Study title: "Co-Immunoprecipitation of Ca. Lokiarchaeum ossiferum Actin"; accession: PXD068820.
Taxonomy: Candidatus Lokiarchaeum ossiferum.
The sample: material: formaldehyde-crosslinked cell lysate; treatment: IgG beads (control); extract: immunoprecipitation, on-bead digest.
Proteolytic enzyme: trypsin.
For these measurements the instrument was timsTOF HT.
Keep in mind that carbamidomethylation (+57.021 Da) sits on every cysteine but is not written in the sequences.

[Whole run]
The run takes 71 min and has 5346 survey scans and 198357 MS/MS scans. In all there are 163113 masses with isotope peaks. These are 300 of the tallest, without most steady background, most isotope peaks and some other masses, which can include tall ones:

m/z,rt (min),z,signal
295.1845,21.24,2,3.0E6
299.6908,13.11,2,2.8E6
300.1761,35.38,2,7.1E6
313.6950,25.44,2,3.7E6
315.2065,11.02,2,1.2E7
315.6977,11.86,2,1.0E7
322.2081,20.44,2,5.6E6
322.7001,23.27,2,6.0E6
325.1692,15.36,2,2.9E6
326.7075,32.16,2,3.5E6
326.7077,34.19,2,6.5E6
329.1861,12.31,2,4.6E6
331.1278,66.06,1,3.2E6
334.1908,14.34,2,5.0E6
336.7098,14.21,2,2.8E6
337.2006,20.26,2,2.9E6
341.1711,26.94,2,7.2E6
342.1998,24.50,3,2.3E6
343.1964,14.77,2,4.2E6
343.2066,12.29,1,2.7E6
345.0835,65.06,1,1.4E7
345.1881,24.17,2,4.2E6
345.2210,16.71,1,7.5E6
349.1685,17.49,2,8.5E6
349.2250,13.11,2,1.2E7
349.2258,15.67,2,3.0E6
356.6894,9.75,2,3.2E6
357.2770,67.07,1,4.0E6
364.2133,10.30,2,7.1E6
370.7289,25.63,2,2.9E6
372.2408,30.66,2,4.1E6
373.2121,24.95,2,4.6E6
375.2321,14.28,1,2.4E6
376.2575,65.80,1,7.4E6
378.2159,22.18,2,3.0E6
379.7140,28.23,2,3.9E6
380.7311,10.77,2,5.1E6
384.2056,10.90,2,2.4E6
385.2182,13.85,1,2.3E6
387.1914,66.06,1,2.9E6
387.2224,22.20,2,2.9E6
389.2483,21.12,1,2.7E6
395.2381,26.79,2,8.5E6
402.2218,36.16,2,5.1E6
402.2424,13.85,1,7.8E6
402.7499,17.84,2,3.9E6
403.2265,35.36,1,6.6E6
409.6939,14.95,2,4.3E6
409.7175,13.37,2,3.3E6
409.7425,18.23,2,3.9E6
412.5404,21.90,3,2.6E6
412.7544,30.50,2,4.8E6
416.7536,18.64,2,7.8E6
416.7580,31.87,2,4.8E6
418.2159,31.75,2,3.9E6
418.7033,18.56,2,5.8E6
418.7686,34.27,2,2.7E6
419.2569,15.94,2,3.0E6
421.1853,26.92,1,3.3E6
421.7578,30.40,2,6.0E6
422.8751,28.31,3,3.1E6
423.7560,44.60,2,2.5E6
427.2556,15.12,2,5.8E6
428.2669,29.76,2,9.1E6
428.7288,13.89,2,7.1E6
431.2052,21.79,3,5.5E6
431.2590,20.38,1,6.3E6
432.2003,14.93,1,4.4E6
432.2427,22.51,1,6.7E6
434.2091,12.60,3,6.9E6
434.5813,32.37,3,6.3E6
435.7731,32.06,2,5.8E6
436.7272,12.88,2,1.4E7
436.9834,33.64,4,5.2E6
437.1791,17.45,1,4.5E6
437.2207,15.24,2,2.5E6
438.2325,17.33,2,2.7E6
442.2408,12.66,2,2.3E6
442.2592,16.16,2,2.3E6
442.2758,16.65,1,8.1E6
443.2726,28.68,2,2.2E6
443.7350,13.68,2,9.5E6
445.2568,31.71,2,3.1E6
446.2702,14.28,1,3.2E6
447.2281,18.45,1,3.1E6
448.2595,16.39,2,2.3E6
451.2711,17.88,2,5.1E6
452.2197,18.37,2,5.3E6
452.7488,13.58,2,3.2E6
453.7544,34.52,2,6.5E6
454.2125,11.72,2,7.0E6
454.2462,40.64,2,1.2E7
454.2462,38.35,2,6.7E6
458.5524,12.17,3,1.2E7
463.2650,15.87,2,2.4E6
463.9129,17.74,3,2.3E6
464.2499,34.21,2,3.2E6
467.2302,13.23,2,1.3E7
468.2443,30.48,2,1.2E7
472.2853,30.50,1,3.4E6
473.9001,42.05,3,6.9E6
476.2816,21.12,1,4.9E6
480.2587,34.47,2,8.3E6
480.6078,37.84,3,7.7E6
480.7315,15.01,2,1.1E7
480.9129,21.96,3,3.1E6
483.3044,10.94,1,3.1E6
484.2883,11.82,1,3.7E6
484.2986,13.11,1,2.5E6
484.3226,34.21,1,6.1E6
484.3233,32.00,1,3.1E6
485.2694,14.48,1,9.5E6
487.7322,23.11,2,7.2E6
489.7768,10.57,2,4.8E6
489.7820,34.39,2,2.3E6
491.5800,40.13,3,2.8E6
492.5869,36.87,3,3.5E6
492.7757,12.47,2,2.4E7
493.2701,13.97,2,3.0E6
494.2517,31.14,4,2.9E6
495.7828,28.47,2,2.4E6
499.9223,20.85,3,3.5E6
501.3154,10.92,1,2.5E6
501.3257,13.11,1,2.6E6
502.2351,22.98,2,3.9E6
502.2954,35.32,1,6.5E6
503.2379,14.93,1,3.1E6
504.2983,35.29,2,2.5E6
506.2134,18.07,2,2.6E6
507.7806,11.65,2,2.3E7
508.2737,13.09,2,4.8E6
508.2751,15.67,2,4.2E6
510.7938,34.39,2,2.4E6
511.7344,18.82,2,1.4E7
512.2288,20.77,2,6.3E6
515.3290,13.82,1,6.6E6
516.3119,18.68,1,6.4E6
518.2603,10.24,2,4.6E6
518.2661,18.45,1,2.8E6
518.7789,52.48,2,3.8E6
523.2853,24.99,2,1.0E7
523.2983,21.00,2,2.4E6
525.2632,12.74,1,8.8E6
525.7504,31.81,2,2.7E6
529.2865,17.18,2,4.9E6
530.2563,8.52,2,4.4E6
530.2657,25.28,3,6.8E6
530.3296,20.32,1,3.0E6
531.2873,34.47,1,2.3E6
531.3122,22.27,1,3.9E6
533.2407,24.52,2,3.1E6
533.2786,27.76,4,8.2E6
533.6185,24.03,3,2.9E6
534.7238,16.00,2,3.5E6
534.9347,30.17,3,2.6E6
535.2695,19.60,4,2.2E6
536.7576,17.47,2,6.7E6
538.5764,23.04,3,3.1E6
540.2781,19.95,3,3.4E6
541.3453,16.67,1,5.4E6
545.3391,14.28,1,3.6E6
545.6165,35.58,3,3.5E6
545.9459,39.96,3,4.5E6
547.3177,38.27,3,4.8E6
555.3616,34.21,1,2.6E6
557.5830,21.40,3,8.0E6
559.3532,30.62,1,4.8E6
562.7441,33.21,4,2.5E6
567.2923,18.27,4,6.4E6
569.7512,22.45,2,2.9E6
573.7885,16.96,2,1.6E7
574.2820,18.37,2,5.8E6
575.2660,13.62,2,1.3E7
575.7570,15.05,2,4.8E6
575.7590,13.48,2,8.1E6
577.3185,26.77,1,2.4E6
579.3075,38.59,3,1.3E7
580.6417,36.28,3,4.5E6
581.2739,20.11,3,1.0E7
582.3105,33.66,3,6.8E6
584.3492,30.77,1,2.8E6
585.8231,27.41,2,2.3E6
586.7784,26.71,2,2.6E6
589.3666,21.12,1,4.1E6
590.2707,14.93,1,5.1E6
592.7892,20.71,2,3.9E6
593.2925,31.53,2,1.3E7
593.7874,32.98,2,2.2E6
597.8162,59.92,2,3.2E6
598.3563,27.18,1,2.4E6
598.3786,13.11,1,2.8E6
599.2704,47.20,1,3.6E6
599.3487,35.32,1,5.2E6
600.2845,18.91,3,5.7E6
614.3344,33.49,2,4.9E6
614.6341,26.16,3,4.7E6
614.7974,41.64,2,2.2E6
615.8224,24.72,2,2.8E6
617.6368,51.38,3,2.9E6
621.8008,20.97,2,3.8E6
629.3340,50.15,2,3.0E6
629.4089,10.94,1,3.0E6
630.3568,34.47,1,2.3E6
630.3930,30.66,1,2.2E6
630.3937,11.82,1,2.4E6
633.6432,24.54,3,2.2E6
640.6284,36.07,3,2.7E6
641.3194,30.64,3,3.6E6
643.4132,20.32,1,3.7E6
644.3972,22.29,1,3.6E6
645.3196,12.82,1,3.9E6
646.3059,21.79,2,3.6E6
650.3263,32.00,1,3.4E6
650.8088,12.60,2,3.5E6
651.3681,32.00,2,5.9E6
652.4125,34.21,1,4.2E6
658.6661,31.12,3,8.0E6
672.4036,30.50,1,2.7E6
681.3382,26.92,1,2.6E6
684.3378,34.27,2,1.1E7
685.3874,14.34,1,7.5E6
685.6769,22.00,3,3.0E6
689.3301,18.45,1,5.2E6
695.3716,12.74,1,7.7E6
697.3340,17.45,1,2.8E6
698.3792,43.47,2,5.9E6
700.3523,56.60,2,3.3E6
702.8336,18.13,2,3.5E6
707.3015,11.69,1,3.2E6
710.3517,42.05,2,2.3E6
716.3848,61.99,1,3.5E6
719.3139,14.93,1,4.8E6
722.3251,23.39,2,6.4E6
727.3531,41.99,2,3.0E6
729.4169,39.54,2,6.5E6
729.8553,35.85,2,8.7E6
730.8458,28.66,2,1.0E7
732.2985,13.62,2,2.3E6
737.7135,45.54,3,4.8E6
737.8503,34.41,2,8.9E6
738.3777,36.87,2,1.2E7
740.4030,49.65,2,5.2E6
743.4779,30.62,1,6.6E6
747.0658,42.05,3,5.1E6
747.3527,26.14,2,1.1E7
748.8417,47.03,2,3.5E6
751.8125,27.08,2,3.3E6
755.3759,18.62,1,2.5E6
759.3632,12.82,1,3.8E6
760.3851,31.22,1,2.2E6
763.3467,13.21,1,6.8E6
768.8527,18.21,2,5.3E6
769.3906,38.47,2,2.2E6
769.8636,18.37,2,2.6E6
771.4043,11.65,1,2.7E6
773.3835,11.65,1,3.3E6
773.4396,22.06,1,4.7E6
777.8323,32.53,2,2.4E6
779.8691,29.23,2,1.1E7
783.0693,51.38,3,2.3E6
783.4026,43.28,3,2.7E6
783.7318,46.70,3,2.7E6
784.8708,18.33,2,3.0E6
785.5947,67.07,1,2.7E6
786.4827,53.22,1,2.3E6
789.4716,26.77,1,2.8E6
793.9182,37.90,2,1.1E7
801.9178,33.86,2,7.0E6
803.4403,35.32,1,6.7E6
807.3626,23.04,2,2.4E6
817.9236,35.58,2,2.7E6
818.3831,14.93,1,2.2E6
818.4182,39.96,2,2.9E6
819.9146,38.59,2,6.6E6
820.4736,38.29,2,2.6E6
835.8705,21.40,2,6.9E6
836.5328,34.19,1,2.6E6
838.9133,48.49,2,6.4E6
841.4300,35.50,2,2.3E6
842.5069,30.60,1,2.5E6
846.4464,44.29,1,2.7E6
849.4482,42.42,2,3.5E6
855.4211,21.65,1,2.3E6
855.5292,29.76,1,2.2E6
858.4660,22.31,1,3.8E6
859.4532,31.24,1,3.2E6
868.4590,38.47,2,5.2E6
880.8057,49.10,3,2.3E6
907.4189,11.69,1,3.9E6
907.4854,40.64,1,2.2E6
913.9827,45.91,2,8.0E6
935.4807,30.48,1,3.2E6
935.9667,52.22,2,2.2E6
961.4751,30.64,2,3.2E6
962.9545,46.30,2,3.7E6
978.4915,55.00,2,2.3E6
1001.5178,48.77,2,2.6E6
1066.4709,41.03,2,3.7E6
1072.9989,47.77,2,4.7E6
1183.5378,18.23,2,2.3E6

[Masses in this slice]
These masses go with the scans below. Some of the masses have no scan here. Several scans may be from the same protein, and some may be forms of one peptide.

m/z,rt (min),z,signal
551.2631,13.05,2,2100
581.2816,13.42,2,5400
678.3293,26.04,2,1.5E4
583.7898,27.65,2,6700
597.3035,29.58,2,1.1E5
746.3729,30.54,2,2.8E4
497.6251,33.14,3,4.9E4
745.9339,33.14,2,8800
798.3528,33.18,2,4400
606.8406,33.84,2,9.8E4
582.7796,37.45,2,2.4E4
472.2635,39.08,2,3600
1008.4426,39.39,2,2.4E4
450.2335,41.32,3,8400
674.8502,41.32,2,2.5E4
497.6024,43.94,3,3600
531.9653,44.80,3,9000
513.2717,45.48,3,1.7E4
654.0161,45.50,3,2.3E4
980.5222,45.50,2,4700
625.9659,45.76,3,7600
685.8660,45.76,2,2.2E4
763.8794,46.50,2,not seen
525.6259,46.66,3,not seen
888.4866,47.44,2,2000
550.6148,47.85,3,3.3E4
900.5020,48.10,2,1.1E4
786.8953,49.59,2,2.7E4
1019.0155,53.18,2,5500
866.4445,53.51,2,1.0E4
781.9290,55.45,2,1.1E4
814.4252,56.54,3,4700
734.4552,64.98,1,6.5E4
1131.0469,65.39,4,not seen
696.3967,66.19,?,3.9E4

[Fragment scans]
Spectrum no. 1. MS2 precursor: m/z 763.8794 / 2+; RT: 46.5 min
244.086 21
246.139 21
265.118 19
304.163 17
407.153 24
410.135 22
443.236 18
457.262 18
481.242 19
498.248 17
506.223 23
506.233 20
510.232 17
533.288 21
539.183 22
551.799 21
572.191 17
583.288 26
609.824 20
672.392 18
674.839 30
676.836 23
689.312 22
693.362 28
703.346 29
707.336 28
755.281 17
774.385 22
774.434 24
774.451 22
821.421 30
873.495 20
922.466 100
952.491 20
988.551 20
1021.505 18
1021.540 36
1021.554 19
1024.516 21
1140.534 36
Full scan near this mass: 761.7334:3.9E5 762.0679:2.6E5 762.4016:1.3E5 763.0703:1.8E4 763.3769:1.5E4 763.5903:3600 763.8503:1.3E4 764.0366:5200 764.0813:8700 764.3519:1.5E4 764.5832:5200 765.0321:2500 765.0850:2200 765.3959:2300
Fragment annotation:
m/z 304.163: y2
m/z 693.362: y5
m/z 821.421: y6
m/z 922.466: y7
m/z 1021.540: y8
m/z 407.153: b3
m/z 506.223: b4
m/z 551.799: y9-H2O^2
m/z 689.312: b6-NH3
m/z 265.118: a2
Leading candidate: YENVVTQLEFER (0.99)
Further peaks fit a co-eluting peptide: MYDENVLQVMQR, charge 2, m/z 763.36; its peaks: y4 533.288, b4 539.183, y6 774.434, y7 873.495

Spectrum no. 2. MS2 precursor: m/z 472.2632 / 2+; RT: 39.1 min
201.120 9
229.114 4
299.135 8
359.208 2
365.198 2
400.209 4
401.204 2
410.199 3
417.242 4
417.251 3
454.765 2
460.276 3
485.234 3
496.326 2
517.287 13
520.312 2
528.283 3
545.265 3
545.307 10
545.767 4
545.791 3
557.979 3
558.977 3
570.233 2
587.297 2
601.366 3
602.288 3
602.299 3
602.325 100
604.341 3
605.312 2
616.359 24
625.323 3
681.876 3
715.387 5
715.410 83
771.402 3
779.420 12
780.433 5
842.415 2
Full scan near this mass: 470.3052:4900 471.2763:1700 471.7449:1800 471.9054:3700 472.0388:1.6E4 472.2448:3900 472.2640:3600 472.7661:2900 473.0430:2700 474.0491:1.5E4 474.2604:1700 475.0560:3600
Fragment annotation:
m/z 417.242: y3
m/z 545.307: y4
m/z 602.325: y5
m/z 715.410: y6
m/z 229.114: b2
m/z 528.283: y4-NH3
m/z 201.120: a2
Leading candidate: DLLGQELR (0.98)

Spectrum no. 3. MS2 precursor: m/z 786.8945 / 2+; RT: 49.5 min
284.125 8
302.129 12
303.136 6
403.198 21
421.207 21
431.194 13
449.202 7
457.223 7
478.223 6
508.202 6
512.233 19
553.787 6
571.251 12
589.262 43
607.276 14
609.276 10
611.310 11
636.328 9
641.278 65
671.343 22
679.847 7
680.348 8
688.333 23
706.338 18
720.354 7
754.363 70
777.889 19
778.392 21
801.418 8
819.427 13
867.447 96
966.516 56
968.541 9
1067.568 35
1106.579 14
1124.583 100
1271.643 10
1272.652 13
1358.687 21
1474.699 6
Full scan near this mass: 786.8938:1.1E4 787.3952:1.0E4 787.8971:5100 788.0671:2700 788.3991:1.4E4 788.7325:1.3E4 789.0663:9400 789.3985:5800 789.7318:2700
Fragment annotation:
m/z 512.233: y4
m/z 641.278: y5
m/z 754.363: y6
m/z 867.447: y7
m/z 966.516: y8
m/z 1067.568: y9
m/z 1124.583: y10
m/z 1271.643: y11
m/z 636.328: y11^2
m/z 1358.687: y12
m/z 679.847: y12^2
m/z 302.129: b3
m/z 449.202: b4
m/z 607.276: b6
m/z 706.338: b7
m/z 819.427: b8
m/z 1106.579: y10-H2O
m/z 553.787: y10-H2O^2
m/z 671.343: y12-NH3^2
m/z 284.125: b3-H2O
m/z 431.194: b4-H2O
m/z 589.262: b6-H2O
m/z 688.333: b7-H2O
m/z 801.418: b8-H2O
m/z 421.207: a4
m/z 777.889: prec-H2O^2
m/z 778.392: prec-NH3^2
m/z 680.348: y12^2 isotope
m/z 1272.652: y11 isotope
Leading candidate: VDSFGTVLIEDSYK (0.99)

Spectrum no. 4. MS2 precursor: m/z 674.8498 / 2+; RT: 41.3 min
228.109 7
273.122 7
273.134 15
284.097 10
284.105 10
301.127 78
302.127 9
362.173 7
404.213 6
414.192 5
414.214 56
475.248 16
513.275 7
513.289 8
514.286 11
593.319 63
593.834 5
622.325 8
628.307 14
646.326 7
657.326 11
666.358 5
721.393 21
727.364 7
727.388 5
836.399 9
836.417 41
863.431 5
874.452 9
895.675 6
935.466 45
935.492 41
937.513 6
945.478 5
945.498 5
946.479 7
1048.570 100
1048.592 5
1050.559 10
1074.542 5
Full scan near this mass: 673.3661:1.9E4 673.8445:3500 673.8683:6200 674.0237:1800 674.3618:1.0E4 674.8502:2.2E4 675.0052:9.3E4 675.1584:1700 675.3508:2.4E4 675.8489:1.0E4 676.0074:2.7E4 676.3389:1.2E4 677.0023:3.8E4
Fragment annotation:
m/z 404.213: y3
m/z 475.248: y4
m/z 622.325: y5
m/z 721.393: y6
m/z 836.417: y7
m/z 935.492: y8
m/z 1048.570: y9
m/z 593.319: y10^2
m/z 301.127: b2
m/z 414.214: b3
m/z 513.289: b4
m/z 628.307: b5
m/z 727.388: b6
m/z 874.452: b7
m/z 945.478: b8
m/z 273.134: a2
m/z 362.173: internal DVF
Leading candidate: YHIVDVFAQEK (0.99)

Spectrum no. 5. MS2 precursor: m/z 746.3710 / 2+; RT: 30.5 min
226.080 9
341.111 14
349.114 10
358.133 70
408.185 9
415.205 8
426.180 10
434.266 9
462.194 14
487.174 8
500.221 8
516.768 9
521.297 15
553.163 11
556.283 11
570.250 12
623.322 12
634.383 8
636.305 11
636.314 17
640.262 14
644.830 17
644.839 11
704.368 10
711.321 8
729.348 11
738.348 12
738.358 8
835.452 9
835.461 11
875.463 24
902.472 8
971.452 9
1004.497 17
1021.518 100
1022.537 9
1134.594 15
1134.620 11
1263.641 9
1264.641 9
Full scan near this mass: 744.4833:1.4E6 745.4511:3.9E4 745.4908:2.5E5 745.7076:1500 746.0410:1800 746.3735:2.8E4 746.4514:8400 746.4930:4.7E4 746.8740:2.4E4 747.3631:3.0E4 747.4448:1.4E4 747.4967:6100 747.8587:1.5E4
Fragment annotation:
m/z 434.266: y4
m/z 521.297: y5
m/z 634.383: y6
m/z 835.452: y8
m/z 1021.518: y10
m/z 1134.594: y11
m/z 1263.641: y12
m/z 358.133: b3
m/z 971.452: b9
m/z 1004.497: y10-NH3
m/z 623.322: y12-H2O^2
m/z 341.111: b3-NH3
m/z 640.262: b6-NH3
m/z 1264.641: y12 isotope
Leading candidate: NNEIGESNISISSK (0.99)

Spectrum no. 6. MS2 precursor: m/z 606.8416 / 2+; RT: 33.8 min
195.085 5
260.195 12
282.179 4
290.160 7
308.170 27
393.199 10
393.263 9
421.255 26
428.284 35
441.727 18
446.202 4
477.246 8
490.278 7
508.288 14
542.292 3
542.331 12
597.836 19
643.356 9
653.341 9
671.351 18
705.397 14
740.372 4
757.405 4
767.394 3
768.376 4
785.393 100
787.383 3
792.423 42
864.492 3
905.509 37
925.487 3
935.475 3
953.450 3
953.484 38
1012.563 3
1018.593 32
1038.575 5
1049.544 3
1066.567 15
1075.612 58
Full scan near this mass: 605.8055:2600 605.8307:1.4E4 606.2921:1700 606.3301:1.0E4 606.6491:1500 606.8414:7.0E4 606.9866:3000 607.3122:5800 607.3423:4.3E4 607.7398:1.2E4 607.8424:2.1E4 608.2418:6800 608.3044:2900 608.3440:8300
Fragment annotation:
m/z 260.195: y2
m/z 428.284: y4
m/z 542.331: y5
m/z 671.351: b5
m/z 785.393: b6
m/z 393.199: b6^2
m/z 441.727: b7^2
m/z 953.484: b8
m/z 477.246: b8^2
m/z 1066.567: b9
m/z 653.341: b5-H2O
m/z 935.475: b8-H2O
m/z 1049.544: b9-NH3
m/z 643.356: a5
m/z 925.487: a8
m/z 1038.575: a9
m/z 597.836: prec-H2O^2
m/z 282.179: internal PAL
Leading candidate: (carb)-VVWKDNPALK (0.80)

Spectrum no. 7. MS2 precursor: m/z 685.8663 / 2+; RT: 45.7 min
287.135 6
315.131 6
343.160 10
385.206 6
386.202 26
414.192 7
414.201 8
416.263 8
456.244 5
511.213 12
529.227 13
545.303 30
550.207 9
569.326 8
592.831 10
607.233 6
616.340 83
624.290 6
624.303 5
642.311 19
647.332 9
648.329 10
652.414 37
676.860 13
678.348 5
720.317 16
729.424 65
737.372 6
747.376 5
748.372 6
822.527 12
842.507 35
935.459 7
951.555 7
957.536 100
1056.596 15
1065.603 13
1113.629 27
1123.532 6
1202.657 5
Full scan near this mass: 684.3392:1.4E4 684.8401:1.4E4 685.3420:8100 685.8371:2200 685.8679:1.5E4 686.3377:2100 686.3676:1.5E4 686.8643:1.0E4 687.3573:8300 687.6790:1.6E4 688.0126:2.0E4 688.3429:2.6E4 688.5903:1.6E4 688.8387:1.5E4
Fragment annotation:
m/z 616.340: y5
m/z 729.424: y6
m/z 842.507: y7
m/z 957.536: y8
m/z 343.160: b3
m/z 414.201: b4
m/z 529.227: b5
m/z 642.311: b6
m/z 511.213: b5-H2O
m/z 624.303: b6-H2O
m/z 737.372: b7-H2O
m/z 386.202: a4
m/z 676.860: prec-H2O^2
m/z 456.244: internal N(deam)ILN
Leading candidate: NDIAN(deam)ILNQINK (0.90)

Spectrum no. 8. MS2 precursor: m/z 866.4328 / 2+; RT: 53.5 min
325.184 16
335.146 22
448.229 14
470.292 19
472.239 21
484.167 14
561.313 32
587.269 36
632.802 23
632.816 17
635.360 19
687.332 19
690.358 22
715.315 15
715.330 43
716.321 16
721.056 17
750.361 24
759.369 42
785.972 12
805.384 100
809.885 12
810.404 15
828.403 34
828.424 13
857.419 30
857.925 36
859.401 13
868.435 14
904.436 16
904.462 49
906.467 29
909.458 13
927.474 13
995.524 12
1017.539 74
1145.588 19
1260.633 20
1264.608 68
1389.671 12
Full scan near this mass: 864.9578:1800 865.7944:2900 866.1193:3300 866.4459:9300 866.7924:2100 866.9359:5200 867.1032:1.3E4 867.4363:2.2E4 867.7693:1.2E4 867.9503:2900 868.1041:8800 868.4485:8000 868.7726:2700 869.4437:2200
Fragment annotation:
m/z 335.146: y2
m/z 448.229: y3
m/z 561.313: y4
m/z 690.358: y5
m/z 805.384: y6
m/z 904.462: y7
m/z 1017.539: y8
m/z 1145.588: y10
m/z 1260.633: y11
m/z 1389.671: y12
m/z 759.369: y13^2
m/z 809.885: y14^2
m/z 472.239: b4
m/z 587.269: b5
m/z 715.330: b7
m/z 828.403: b8
m/z 927.474: b9
m/z 750.361: y13-H2O^2
m/z 325.184: b3-H2O
m/z 810.404: b8-H2O
m/z 909.458: b9-H2O
m/z 687.332: a7
m/z 857.419: prec-H2O^2
m/z 857.925: prec-NH3^2
Leading candidate: ITQEDGALVDEILCR (0.99)

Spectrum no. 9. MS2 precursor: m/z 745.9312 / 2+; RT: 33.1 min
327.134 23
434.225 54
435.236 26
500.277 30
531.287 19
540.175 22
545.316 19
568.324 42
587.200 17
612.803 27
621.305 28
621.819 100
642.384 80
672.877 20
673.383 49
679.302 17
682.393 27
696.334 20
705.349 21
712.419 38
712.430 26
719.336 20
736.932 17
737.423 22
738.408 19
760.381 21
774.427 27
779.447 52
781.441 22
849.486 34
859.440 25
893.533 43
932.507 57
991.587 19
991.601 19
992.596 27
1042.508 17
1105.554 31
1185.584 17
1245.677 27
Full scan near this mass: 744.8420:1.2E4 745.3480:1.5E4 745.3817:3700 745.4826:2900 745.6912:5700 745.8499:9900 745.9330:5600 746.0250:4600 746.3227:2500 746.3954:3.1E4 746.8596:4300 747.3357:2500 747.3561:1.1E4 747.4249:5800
Fragment annotation:
m/z 642.384: y6
m/z 779.447: y7
m/z 991.587: y9
m/z 500.277: b4
m/z 712.419: b6
m/z 849.486: b7
m/z 1245.677: b11
m/z 672.877: b12^2
m/z 673.383: y12-NH3^2
m/z 736.932: prec-H2O^2
m/z 737.423: prec-NH3^2
Leading candidate: KEEIVLHPIGEVK (0.90)

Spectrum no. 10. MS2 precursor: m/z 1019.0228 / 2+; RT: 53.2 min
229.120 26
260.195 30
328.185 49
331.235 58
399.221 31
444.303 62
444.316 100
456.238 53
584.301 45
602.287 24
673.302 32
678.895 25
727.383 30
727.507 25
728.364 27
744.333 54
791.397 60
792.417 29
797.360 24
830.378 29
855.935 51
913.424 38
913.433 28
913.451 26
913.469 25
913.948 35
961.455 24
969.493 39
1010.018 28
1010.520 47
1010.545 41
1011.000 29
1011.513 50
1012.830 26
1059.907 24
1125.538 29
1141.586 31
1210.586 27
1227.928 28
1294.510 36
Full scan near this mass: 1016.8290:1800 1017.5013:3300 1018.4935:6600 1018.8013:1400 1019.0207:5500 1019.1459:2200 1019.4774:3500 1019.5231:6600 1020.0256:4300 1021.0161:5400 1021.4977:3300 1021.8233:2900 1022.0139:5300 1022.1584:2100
Fragment annotation:
m/z 260.195: y2
m/z 331.235: y3
m/z 444.316: y4
m/z 727.507: y7
m/z 791.397: y14^2
m/z 969.493: y18^2
m/z 328.185: b3
m/z 399.221: b4
m/z 456.238: b5
m/z 584.301: b6
m/z 744.333: b7
m/z 1010.018: prec-H2O^2
m/z 1010.520: prec-NH3^2
Leading candidate: VLDAGQCNDSYSLAVIALK (0.99)

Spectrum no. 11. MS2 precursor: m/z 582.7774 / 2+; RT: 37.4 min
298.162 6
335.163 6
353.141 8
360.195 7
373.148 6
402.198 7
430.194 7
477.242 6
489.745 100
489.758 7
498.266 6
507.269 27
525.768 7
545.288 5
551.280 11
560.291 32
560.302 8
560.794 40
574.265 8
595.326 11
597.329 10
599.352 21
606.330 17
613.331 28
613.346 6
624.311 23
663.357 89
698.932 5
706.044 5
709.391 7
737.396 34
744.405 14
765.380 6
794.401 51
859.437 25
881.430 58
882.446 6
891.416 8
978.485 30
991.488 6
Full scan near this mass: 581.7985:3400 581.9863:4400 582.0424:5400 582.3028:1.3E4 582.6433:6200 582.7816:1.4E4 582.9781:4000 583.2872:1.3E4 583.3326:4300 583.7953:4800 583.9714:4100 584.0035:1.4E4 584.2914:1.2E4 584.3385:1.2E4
Fragment annotation:
m/z 360.195: y3
m/z 507.269: y4
m/z 606.330: y5
m/z 663.357: y6
m/z 794.401: y7
m/z 881.430: y8
m/z 978.485: y9
m/z 489.745: y9^2
m/z 353.141: b4-H2O
m/z 574.265: prec-NH3^2
Leading candidate: DAPSMGVFANR (0.99)

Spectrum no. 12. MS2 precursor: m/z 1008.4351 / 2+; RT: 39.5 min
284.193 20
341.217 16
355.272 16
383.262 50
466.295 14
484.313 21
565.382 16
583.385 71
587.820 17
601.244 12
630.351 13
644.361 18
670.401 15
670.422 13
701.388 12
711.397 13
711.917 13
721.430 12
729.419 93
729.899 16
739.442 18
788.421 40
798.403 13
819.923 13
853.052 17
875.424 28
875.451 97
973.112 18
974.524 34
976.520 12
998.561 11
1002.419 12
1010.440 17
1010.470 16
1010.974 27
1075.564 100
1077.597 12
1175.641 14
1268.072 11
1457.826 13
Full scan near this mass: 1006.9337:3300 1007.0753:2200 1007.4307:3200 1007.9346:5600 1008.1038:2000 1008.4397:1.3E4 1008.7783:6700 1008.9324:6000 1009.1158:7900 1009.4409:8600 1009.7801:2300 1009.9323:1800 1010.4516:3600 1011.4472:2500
Fragment annotation: no ion series assigned
Leading candidate: no confident match

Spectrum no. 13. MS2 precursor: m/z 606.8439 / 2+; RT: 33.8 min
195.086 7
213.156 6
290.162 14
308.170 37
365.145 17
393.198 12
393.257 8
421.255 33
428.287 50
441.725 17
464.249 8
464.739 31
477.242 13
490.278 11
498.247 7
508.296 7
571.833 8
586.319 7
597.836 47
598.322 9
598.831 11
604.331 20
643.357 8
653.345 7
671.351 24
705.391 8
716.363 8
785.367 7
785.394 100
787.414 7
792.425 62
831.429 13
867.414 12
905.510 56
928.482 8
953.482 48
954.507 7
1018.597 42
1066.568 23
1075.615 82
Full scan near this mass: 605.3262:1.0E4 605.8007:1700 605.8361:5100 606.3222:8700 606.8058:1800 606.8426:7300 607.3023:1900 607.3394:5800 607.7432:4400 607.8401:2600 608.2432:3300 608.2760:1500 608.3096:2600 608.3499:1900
Fragment annotation:
m/z 428.287: y4
m/z 671.351: b5
m/z 785.394: b6
m/z 393.198: b6^2
m/z 441.725: b7^2
m/z 953.482: b8
m/z 477.242: b8^2
m/z 1066.568: b9
m/z 954.507: y8-NH3
m/z 653.345: b5-H2O
m/z 643.357: a5
m/z 597.836: prec-H2O^2
m/z 598.322: prec-NH3^2
Leading candidate: (carb)-VVWKDNPALK (0.60)

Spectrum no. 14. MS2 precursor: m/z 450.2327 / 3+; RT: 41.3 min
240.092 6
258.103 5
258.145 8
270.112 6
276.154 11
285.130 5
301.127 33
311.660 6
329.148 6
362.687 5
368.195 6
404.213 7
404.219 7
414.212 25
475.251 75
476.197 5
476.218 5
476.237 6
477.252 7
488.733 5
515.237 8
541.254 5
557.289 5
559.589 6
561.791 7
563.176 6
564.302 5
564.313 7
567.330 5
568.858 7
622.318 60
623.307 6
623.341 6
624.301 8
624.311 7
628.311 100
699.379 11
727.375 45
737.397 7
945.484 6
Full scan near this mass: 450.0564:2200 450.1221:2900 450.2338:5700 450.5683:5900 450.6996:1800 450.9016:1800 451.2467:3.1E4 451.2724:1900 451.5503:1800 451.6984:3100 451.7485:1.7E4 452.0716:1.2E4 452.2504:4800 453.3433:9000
The same neutral mass as scan 4, in a different charge state and at about the same time. Recurring here: that scan's b2, b3, b5, b6, b8, y3, y4 and y5.
Fragment annotation:
m/z 276.154: y2
m/z 404.213: y3
m/z 475.251: y4
m/z 622.318: y5
m/z 311.660: y5^2
m/z 301.127: b2
m/z 414.212: b3
m/z 628.311: b5
m/z 727.375: b6
m/z 945.484: b8
m/z 258.145: y2-H2O
m/z 699.379: a6
Leading candidate: YHIVDVFAQEK (0.99)

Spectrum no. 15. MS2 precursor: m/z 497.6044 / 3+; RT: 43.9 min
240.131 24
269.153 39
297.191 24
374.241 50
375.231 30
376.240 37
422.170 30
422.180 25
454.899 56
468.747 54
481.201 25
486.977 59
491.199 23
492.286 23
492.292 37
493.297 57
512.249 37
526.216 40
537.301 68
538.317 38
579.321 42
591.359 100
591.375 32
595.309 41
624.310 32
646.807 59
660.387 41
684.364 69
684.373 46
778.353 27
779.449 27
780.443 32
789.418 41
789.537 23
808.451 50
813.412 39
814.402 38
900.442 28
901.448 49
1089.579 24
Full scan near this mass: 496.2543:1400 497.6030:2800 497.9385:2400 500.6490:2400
Fragment annotation:
m/z 374.241: y3
m/z 537.301: y4
m/z 269.153: y4^2
m/z 684.373: y5
m/z 813.412: y6
m/z 900.442: y7
m/z 492.292: b5
m/z 591.359: b6
m/z 660.387: b7-H2O
m/z 789.418: b8-H2O
m/z 468.747: b9-H2O^2
Leading candidate: ALHLGVSEFYVQK (0.99)

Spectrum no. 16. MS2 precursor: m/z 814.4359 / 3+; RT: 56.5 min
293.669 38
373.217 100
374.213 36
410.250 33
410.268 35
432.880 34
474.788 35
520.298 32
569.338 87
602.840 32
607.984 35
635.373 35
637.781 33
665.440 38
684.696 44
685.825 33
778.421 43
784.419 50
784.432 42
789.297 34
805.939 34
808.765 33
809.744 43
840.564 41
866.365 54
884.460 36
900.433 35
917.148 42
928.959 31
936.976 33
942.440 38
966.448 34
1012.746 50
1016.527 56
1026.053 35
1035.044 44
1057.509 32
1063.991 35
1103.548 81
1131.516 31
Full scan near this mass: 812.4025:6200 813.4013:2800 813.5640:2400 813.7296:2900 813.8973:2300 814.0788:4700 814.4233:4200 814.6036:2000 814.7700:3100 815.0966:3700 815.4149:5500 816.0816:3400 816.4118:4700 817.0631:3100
Fragment annotation:
m/z 373.217: y3
m/z 569.338: y5
m/z 784.432: y7
m/z 1016.527: y9
m/z 1103.548: y10
m/z 665.440: b7
m/z 936.976: b18^2
m/z 1035.044: b20^2
m/z 410.250: b9-H2O^2
m/z 474.788: b10-NH3^2
m/z 1026.053: b20-H2O^2
m/z 808.765: prec-NH3^3
Leading candidate: AGKPVIVATQMLESMTTNPVPTR (0.90)

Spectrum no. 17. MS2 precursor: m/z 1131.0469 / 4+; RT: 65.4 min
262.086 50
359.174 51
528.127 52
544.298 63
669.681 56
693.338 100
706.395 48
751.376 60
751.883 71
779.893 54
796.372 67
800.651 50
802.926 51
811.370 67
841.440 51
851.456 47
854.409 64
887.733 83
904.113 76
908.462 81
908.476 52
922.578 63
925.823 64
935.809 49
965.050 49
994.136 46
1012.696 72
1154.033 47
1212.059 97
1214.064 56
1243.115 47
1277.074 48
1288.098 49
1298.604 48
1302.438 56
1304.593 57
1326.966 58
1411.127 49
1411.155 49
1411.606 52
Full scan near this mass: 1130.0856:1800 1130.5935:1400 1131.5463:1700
Fragment annotation: no ion series assigned
Leading candidate: no peptide assigned

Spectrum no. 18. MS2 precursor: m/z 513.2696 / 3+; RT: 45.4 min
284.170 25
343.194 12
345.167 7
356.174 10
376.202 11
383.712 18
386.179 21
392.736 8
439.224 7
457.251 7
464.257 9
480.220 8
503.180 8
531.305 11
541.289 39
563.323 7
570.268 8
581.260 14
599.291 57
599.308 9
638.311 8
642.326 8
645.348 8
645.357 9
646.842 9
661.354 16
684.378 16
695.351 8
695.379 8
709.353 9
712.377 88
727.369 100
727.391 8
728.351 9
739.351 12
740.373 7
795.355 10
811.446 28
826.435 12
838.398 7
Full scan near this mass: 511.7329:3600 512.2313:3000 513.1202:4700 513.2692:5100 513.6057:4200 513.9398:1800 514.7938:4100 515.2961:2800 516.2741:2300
Fragment annotation:
m/z 284.170: y2
m/z 541.289: y4
m/z 727.369: y5
m/z 826.435: y6
m/z 645.348: y10^2
m/z 386.179: b3
m/z 599.291: b5
m/z 712.377: b6
m/z 811.446: b7
m/z 695.351: b6-NH3
m/z 684.378: a6
m/z 464.257: internal HVNI
m/z 581.260: internal WWAH
Leading candidate: FTHVNIVWWAHK (0.99)

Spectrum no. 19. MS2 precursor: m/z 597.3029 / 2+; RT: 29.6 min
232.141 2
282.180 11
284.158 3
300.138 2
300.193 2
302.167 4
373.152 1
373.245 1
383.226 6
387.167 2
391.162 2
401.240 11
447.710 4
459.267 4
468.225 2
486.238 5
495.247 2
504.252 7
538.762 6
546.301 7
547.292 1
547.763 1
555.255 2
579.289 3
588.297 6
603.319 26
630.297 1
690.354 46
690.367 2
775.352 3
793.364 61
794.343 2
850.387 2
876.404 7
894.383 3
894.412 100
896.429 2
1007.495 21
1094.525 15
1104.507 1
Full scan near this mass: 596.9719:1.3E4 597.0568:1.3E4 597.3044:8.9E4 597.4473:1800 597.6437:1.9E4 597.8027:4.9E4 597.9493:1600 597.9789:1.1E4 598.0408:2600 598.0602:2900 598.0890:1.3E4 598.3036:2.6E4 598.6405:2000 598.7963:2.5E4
Fragment annotation:
m/z 894.412: y8
m/z 447.710: y8^2
m/z 1007.495: y9
m/z 504.252: y9^2
m/z 1094.525: y10
m/z 547.763: y10^2
m/z 300.193: b3
m/z 546.301: b5
m/z 603.319: b6
m/z 690.354: b7
m/z 630.297: y6-H2O
m/z 876.404: y8-H2O
m/z 495.247: y9-H2O^2
m/z 538.762: y10-H2O^2
m/z 282.180: b3-H2O
m/z 588.297: prec-H2O^2
m/z 391.162: internal VM(ox)GS
Leading candidate: VSIVM(ox)GSLEDK (0.95)

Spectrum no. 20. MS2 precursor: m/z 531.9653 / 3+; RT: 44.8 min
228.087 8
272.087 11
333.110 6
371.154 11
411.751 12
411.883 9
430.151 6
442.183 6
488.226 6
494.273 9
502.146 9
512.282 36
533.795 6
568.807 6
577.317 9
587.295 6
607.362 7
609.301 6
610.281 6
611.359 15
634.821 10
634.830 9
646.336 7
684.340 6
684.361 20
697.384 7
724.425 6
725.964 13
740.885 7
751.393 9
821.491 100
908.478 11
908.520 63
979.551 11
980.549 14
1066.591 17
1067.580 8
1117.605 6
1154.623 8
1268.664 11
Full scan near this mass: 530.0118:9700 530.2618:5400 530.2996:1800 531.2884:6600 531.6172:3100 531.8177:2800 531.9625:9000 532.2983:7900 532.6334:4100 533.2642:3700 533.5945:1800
Fragment annotation:
m/z 512.282: y4
m/z 611.359: y5
m/z 724.425: y6
m/z 821.491: y7
m/z 908.520: y8
m/z 979.551: y9
m/z 1066.591: y10
m/z 533.795: y10^2
m/z 577.317: y11^2
m/z 1268.664: y12
m/z 634.830: y12^2
m/z 684.361: y13^2
m/z 494.273: y4-H2O
m/z 568.807: y11-NH3^2
m/z 980.549: y9 isotope
Leading candidate: LLVDSSASPLVHLDK (0.99)

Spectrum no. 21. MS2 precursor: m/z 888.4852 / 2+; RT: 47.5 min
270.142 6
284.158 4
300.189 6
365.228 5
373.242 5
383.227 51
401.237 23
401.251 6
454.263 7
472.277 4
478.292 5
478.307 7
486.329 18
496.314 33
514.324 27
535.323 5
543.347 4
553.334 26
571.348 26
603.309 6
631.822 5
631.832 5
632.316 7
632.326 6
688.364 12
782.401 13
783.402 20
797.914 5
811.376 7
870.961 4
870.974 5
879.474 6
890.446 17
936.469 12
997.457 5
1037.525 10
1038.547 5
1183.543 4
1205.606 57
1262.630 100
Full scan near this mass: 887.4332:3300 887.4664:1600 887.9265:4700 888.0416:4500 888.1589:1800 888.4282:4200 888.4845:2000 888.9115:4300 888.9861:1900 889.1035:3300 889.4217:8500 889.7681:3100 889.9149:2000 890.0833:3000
Fragment annotation:
m/z 936.469: y8
m/z 1037.525: y9
m/z 1205.606: y11
m/z 603.309: y11^2
m/z 1262.630: y12
m/z 631.822: y12^2
m/z 688.364: y13^2
m/z 782.401: y15^2
m/z 300.189: b3
m/z 401.237: b4
m/z 514.324: b5
m/z 571.348: b6
m/z 383.227: b4-H2O
m/z 496.314: b5-H2O
m/z 553.334: b6-H2O
m/z 373.242: a4
m/z 486.329: a5
m/z 543.347: a6
m/z 879.474: prec-H2O^2
m/z 632.326: y12^2 isotope
Leading candidate: IVSTIGPATSSEEMLLK (0.90)

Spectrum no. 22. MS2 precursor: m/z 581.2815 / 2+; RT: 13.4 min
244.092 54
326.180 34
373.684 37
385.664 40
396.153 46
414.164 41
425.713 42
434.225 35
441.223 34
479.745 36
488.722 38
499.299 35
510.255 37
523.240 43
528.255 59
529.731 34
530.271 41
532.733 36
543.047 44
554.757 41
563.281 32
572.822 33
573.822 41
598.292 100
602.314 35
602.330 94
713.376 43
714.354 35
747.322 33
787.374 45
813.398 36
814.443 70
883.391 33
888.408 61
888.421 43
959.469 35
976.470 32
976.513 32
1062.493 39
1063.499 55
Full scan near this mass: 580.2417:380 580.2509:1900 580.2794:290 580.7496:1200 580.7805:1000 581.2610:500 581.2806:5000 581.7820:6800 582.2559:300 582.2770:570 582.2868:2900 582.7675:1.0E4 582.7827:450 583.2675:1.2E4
Fragment annotation:
m/z 787.374: y6
m/z 888.421: y7
m/z 1062.493: y9
m/z 523.240: y9-NH3^2
Leading candidate: VSSTNEHYPK (0.90)

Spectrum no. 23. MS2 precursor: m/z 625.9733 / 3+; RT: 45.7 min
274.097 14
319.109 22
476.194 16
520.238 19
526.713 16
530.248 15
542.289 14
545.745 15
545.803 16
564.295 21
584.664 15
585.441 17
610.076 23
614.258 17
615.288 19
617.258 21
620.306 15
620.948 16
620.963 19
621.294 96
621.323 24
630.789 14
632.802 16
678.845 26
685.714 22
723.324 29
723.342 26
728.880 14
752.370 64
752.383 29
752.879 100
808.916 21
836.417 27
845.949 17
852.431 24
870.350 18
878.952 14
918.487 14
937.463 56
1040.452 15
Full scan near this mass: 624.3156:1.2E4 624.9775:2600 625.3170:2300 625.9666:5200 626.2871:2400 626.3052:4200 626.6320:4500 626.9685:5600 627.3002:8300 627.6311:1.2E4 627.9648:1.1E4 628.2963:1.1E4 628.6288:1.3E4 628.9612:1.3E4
Fragment annotation:
m/z 542.289: y11^2
m/z 621.323: y13^2
m/z 678.845: y14^2
m/z 752.370: y15^2
m/z 808.916: y16^2
m/z 852.431: y17^2
m/z 520.238: b5
m/z 617.258: b6-H2O
m/z 620.306: prec-NH3^3
m/z 752.879: y15^2 isotope
Leading candidate: GDSLFDTGATAHLIGEGSK (0.90)

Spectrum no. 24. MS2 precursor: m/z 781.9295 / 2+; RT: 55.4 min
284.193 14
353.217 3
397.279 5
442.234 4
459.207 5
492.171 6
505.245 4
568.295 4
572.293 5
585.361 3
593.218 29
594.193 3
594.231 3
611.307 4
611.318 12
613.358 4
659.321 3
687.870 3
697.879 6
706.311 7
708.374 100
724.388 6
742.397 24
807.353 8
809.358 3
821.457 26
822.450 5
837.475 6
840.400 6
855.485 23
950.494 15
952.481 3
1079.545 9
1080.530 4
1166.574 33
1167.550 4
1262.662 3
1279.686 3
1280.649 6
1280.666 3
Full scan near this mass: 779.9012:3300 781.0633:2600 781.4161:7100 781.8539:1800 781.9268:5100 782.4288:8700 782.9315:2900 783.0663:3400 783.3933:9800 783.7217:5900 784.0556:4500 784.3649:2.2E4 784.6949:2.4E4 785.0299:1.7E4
Fragment annotation:
m/z 611.318: y5
m/z 708.374: y6
m/z 821.457: y7
m/z 950.494: y8
m/z 1079.545: y9
m/z 1166.574: y10
m/z 284.193: b3
m/z 397.279: b4
m/z 613.358: b6
m/z 742.397: b7
m/z 855.485: b8
m/z 687.870: y12-H2O^2
m/z 724.388: b7-H2O
m/z 837.475: b8-H2O
m/z 585.361: a6
m/z 459.207: internal LSEE
m/z 505.245: internal PPFY
Leading candidate: AVLLSEELPPFYGK (0.99)

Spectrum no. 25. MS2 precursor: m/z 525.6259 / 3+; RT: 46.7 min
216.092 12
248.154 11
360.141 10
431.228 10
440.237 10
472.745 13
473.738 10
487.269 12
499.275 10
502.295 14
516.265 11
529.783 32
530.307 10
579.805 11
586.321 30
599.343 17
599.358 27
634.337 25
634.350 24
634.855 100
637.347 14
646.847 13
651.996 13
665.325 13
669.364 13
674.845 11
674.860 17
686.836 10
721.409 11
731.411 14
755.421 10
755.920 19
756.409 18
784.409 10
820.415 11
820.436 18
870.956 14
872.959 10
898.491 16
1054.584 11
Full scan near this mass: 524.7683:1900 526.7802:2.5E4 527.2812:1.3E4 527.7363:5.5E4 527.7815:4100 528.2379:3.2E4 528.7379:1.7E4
Fragment annotation:
m/z 431.228: y10^3
m/z 674.860: y11^2
m/z 731.411: y12^2
m/z 669.364: b6
m/z 637.347: y10-H2O^2
m/z 440.237: b8-H2O^2
Leading candidate: IIGHTFIDVFERK (0.75)

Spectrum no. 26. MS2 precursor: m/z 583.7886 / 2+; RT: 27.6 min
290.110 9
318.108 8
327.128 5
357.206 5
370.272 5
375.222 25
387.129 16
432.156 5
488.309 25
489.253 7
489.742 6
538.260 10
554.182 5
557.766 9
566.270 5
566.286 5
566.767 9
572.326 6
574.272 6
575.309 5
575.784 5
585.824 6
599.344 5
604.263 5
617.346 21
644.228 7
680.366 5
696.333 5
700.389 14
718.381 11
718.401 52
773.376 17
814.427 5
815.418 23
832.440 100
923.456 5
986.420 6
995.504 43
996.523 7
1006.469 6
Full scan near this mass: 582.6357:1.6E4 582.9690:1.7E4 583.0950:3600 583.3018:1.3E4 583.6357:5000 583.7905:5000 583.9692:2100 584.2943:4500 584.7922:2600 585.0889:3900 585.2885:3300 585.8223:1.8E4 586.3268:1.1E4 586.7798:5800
Fragment annotation:
m/z 375.222: y3
m/z 488.309: y4
m/z 617.346: y5
m/z 718.401: y6
m/z 832.440: y7
m/z 995.504: y8
m/z 599.344: y5-H2O
m/z 700.389: y6-H2O
m/z 814.427: y7-H2O
m/z 815.418: y7-NH3
m/z 489.253: y8-H2O^2
m/z 489.742: y8-NH3^2
m/z 318.108: b3-NH3
m/z 432.156: b4-NH3
Leading candidate: GNYNTEIEVK (0.99)

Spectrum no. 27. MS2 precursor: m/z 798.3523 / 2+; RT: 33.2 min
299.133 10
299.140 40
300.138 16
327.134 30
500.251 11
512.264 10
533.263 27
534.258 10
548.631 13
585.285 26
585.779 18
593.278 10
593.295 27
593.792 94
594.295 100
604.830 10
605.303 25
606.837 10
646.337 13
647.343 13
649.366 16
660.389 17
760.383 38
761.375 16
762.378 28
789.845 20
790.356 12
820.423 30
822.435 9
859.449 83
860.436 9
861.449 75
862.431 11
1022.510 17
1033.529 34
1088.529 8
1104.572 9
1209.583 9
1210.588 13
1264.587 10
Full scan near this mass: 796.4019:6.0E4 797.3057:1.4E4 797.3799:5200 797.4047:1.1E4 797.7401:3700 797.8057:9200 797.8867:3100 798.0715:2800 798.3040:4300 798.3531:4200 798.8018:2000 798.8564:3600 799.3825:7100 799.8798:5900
Fragment annotation:
m/z 660.389: y6
m/z 820.423: y7
m/z 1033.529: y9
m/z 1104.572: y10
m/z 1264.587: y11
m/z 789.845: prec-NH3^2
Leading candidate: CGNCANVCELTAVK (0.90)

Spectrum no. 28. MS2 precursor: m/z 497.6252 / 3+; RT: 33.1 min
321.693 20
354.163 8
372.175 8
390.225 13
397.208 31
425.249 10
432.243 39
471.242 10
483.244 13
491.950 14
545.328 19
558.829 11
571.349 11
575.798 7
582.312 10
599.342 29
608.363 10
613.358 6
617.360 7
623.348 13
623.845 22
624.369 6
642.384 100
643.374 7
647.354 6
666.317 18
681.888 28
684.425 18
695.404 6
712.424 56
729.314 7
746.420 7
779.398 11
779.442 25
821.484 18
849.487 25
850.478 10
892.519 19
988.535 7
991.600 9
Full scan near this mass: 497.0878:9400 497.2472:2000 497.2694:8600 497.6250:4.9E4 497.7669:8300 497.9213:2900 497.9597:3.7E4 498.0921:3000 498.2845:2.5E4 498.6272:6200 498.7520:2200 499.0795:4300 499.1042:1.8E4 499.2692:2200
The same neutral mass as scan 9, in a different charge state and at about the same time. The peaks in common include that scan's b6, b7, y6, y7 and y9.
Fragment annotation:
m/z 432.243: y4
m/z 545.328: y5
m/z 642.384: y6
m/z 321.693: y6^2
m/z 779.442: y7
m/z 390.225: y7^2
m/z 892.519: y8
m/z 991.600: y9
m/z 617.360: y11^2
m/z 681.888: y12^2
m/z 599.342: b5
m/z 712.424: b6
m/z 849.487: b7
m/z 425.249: b7^2
m/z 558.829: b10^2
m/z 623.348: b11^2
m/z 624.369: y6-H2O
m/z 608.363: y11-H2O^2
m/z 483.244: b4-NH3
m/z 582.312: b5-NH3
m/z 695.404: b6-NH3
m/z 571.349: a5
m/z 491.950: prec-NH3^3
m/z 372.175: internal EEI
m/z 397.208: internal PIGE
Leading candidate: KEEIVLHPIGEVK (0.99)

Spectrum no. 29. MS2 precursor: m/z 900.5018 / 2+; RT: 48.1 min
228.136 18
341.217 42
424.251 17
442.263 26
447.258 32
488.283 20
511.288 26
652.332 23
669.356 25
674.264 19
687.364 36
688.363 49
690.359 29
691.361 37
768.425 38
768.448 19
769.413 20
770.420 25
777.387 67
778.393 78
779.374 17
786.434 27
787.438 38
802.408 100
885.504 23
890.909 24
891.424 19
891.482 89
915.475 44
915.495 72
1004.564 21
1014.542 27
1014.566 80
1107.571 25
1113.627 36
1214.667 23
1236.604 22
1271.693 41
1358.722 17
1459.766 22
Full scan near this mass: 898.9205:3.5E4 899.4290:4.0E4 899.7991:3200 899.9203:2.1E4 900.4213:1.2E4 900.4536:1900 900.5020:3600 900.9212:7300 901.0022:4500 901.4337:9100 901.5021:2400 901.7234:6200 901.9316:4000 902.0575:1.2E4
Fragment annotation:
m/z 488.283: y5
m/z 688.363: y7
m/z 802.408: y8
m/z 915.495: y9
m/z 1014.566: y10
m/z 1113.627: y11
m/z 1214.667: y12
m/z 1271.693: y13
m/z 1358.722: y14
m/z 1459.766: y15
m/z 228.136: b2
m/z 341.217: b3
m/z 442.263: b4
m/z 687.364: b7
m/z 786.434: b8
m/z 885.504: b9
m/z 424.251: b4-H2O
m/z 511.288: b5-H2O
m/z 669.356: b7-H2O
m/z 768.425: b8-H2O
m/z 769.413: b8-NH3
m/z 891.482: prec-H2O^2
Leading candidate: LNLTSGTVVINAENLGGK (0.99)

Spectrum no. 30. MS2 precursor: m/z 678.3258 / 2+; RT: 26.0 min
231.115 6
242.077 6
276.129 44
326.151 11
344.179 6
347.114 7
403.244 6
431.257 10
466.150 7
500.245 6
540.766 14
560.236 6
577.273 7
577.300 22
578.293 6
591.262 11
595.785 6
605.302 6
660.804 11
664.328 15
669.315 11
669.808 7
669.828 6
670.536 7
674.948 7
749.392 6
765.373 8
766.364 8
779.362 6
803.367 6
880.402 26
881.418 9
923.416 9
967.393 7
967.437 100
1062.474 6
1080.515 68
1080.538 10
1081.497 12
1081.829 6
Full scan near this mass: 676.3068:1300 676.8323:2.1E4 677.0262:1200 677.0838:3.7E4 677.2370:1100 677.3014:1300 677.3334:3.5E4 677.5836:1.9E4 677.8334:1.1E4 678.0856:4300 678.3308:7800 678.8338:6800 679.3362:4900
Fragment annotation:
m/z 577.300: y6
m/z 664.328: y7
m/z 765.373: y8
m/z 880.402: y9
m/z 967.437: y10
m/z 1080.515: y11
m/z 540.766: y11^2
m/z 779.362: b7
m/z 595.785: y12-H2O^2
m/z 669.315: prec-H2O^2
m/z 669.808: prec-NH3^2
Leading candidate: FQISDTSSAQSGK (0.99)

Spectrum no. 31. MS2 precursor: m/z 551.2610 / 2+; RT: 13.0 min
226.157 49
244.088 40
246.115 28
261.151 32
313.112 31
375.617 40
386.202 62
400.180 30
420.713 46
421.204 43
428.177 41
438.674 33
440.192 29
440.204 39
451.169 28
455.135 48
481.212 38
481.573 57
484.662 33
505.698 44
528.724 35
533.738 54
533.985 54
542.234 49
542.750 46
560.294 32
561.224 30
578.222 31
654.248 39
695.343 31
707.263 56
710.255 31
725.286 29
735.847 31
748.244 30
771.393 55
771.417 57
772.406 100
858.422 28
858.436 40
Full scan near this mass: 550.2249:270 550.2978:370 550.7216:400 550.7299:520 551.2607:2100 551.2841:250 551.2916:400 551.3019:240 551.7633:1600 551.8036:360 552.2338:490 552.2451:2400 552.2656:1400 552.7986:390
Fragment annotation:
m/z 261.151: y2
m/z 560.294: y5
m/z 771.393: y7
m/z 386.202: y7^2
m/z 858.436: y8
m/z 244.088: b2
m/z 428.177: b4
m/z 420.713: y8-H2O^2
m/z 421.204: y8-NH3^2
m/z 313.112: b3-H2O
m/z 654.248: b6-NH3
m/z 725.286: b7-NH3
m/z 400.180: a4
m/z 542.750: prec-NH3^2
Leading candidate: ENSPNEAVNK (0.98)

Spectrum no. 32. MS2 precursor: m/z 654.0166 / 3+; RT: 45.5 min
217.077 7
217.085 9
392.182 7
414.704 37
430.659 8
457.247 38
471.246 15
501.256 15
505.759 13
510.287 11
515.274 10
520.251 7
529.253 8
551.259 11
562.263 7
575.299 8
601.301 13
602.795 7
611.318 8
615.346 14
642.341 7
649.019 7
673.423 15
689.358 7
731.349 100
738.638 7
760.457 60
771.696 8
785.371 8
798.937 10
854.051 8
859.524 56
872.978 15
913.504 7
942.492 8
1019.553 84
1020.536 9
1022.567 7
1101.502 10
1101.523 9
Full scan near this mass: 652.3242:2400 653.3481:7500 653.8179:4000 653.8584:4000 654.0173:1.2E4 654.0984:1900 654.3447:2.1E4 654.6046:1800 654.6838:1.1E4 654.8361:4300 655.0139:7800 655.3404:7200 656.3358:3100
Fragment annotation:
m/z 673.423: y6
m/z 760.457: y7
m/z 859.524: y8
m/z 1019.553: y9
m/z 510.287: y9^2
m/z 615.346: y11^2
m/z 798.937: y14^2
m/z 217.085: b2
m/z 520.251: b4
m/z 731.349: b6
m/z 414.704: b7^2
m/z 471.246: b8^2
m/z 1101.523: b9
m/z 551.259: b9^2
m/z 785.371: b14-H2O^2
m/z 515.274: internal FRPN
Leading candidate: SEFRPNPICVSATQIIK (0.99)

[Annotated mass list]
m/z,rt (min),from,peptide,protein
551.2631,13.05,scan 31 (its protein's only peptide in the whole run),ENSPNEAVNK,Zinc-ribbon domain-containing protein (A0ABY6HW44) (rests on one peptide)
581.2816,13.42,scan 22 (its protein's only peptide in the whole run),VSSTNEHYPK,Uncharacterized protein (A0ABY6HSZ7) (rests on one peptide)
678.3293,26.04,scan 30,FQISDTSSAQSGK,Carboxypeptidase regulatory-like domain-containing protein (A0ABY6HP01)
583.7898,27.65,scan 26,GNYNTEIEVK,Methyl-accepting chemotaxis protein (A0ABY6HQQ4)
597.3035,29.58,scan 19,VSIVM(ox)GSLEDK,Methyl-accepting chemotaxis protein (A0ABY6HQQ4)
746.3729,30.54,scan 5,NNEIGESNISISSK,Carboxypeptidase regulatory-like domain-containing protein (A0ABY6HP01)
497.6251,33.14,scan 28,KEEIVLHPIGEVK,TsaA-like domain-containing protein (A0ABY6HV55)
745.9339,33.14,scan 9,KEEIVLHPIGEVK,TsaA-like domain-containing protein (A0ABY6HV55)
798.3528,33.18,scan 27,CGNCANVCELTAVK,CoB--CoM heterodisulfide reductase iron-sulfur subunit A (A0ABY6HYB2)
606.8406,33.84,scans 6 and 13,(carb)-VVWKDNPALK (uncertain),"SDR family oxidoreductase (A0ABY6HUL1), if the peptide is right"
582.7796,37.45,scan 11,DAPSMGVFANR,TsaA-like domain-containing protein (A0ABY6HV55)
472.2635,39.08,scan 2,DLLGQELR,50S ribosomal protein L3 (A0ABY6HSF2)
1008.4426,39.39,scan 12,not assigned,-
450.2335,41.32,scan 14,YHIVDVFAQEK,PhzF family phenazine biosynthesis protein (A0ABY6HVL9)
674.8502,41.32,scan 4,YHIVDVFAQEK,PhzF family phenazine biosynthesis protein (A0ABY6HVL9)
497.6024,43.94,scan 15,ALHLGVSEFYVQK,SUF system FeS cluster assembly SufBD core domain-containing protein (A0ABY6HUV4)
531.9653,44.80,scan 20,LLVDSSASPLVHLDK,Methyl-accepting chemotaxis protein (A0ABY6HQQ4)
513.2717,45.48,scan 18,FTHVNIVWWAHK,TsaA-like domain-containing protein (A0ABY6HV55)
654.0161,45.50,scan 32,SEFRPNPICVSATQIIK,TsaA-like domain-containing protein (A0ABY6HV55)
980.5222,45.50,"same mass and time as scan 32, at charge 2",SEFRPNPICVSATQIIK,TsaA-like domain-containing protein (A0ABY6HV55)
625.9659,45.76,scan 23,GDSLFDTGATAHLIGEGSK,SUF system FeS cluster assembly SufBD core domain-containing protein (A0ABY6HUV4)
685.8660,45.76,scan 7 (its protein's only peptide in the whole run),NDIAN(deam)ILNQINK,FAD-binding PCMH-type domain-containing protein (A0ABY6HN13) (rests on one peptide)
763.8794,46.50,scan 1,YENVVTQLEFER,CoB--CoM heterodisulfide reductase iron-sulfur subunit A (A0ABY6HYB2)
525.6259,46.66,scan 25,IIGHTFIDVFERK (uncertain),"guaA, if the peptide is right"
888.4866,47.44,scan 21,IVSTIGPATSSEEMLLK,Pyruvate kinase (A0ABY6HXJ5)
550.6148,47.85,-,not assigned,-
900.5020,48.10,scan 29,LNLTSGTVVINAENLGGK,PhzF family phenazine biosynthesis protein (A0ABY6HVL9)
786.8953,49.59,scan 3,VDSFGTVLIEDSYK,Ribophorin 1 superfamily protein (A0ABY6HXA6)
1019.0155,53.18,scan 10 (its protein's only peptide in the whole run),VLDAGQCNDSYSLAVIALK,hcp (rests on one peptide)
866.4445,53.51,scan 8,ITQEDGALVDEILCR,CoB--CoM heterodisulfide reductase iron-sulfur subunit A (A0ABY6HYB2)
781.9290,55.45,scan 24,AVLLSEELPPFYGK,TsaA-like domain-containing protein (A0ABY6HV55)
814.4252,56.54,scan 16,AGKPVIVATQMLESMTTNPVPTR,Pyruvate kinase (A0ABY6HXJ5)
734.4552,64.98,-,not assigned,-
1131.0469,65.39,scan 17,not assigned,-
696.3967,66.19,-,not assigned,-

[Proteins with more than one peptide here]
- Scans 1, 8 and 27: 3 peptides of CoB--CoM heterodisulfide reductase iron-sulfur subunit A (NEF87_004621, A0ABY6HYB2). These scans cover residues 93-106, 142-153 and 398-412 of its 454 residues.
- Scans 4, 14 and 29: 2 peptides of PhzF family phenazine biosynthesis protein (NEF87_003860, A0ABY6HVL9). These scans cover residues 9-19 and 103-120 of its 307 residues.
- Scans 5 and 30: 2 peptides of Carboxypeptidase regulatory-like domain-containing protein (NEF87_001536, A0ABY6HP01). These scans cover residues 658-670 and 2231-2244 of its 2289 residues.
- Scans 9, 11, 18, 24, 28 and 32: 5 peptides of TsaA-like domain-containing protein (NEF87_002522, A0ABY6HV55). These scans cover residues 5-17, 41-52 and 60-101 of its 164 residues.
- Scans 15 and 23: 2 peptides of SUF system FeS cluster assembly SufBD core domain-containing protein (NEF87_002932, A0ABY6HUV4). These scans cover residues 188-200 and 270-288 of its 412 residues.
- Scans 16 and 21: 2 peptides of Pyruvate kinase (NEF87_004534, A0ABY6HXJ5). These scans cover residues 15-31 and 276-298 of its 503 residues.
- Scans 19, 20 and 26: 3 peptides of Methyl-accepting chemotaxis protein (NEF87_001963, A0ABY6HQQ4). These scans cover residues 362-371, 399-413 and 619-629 of its 815 residues.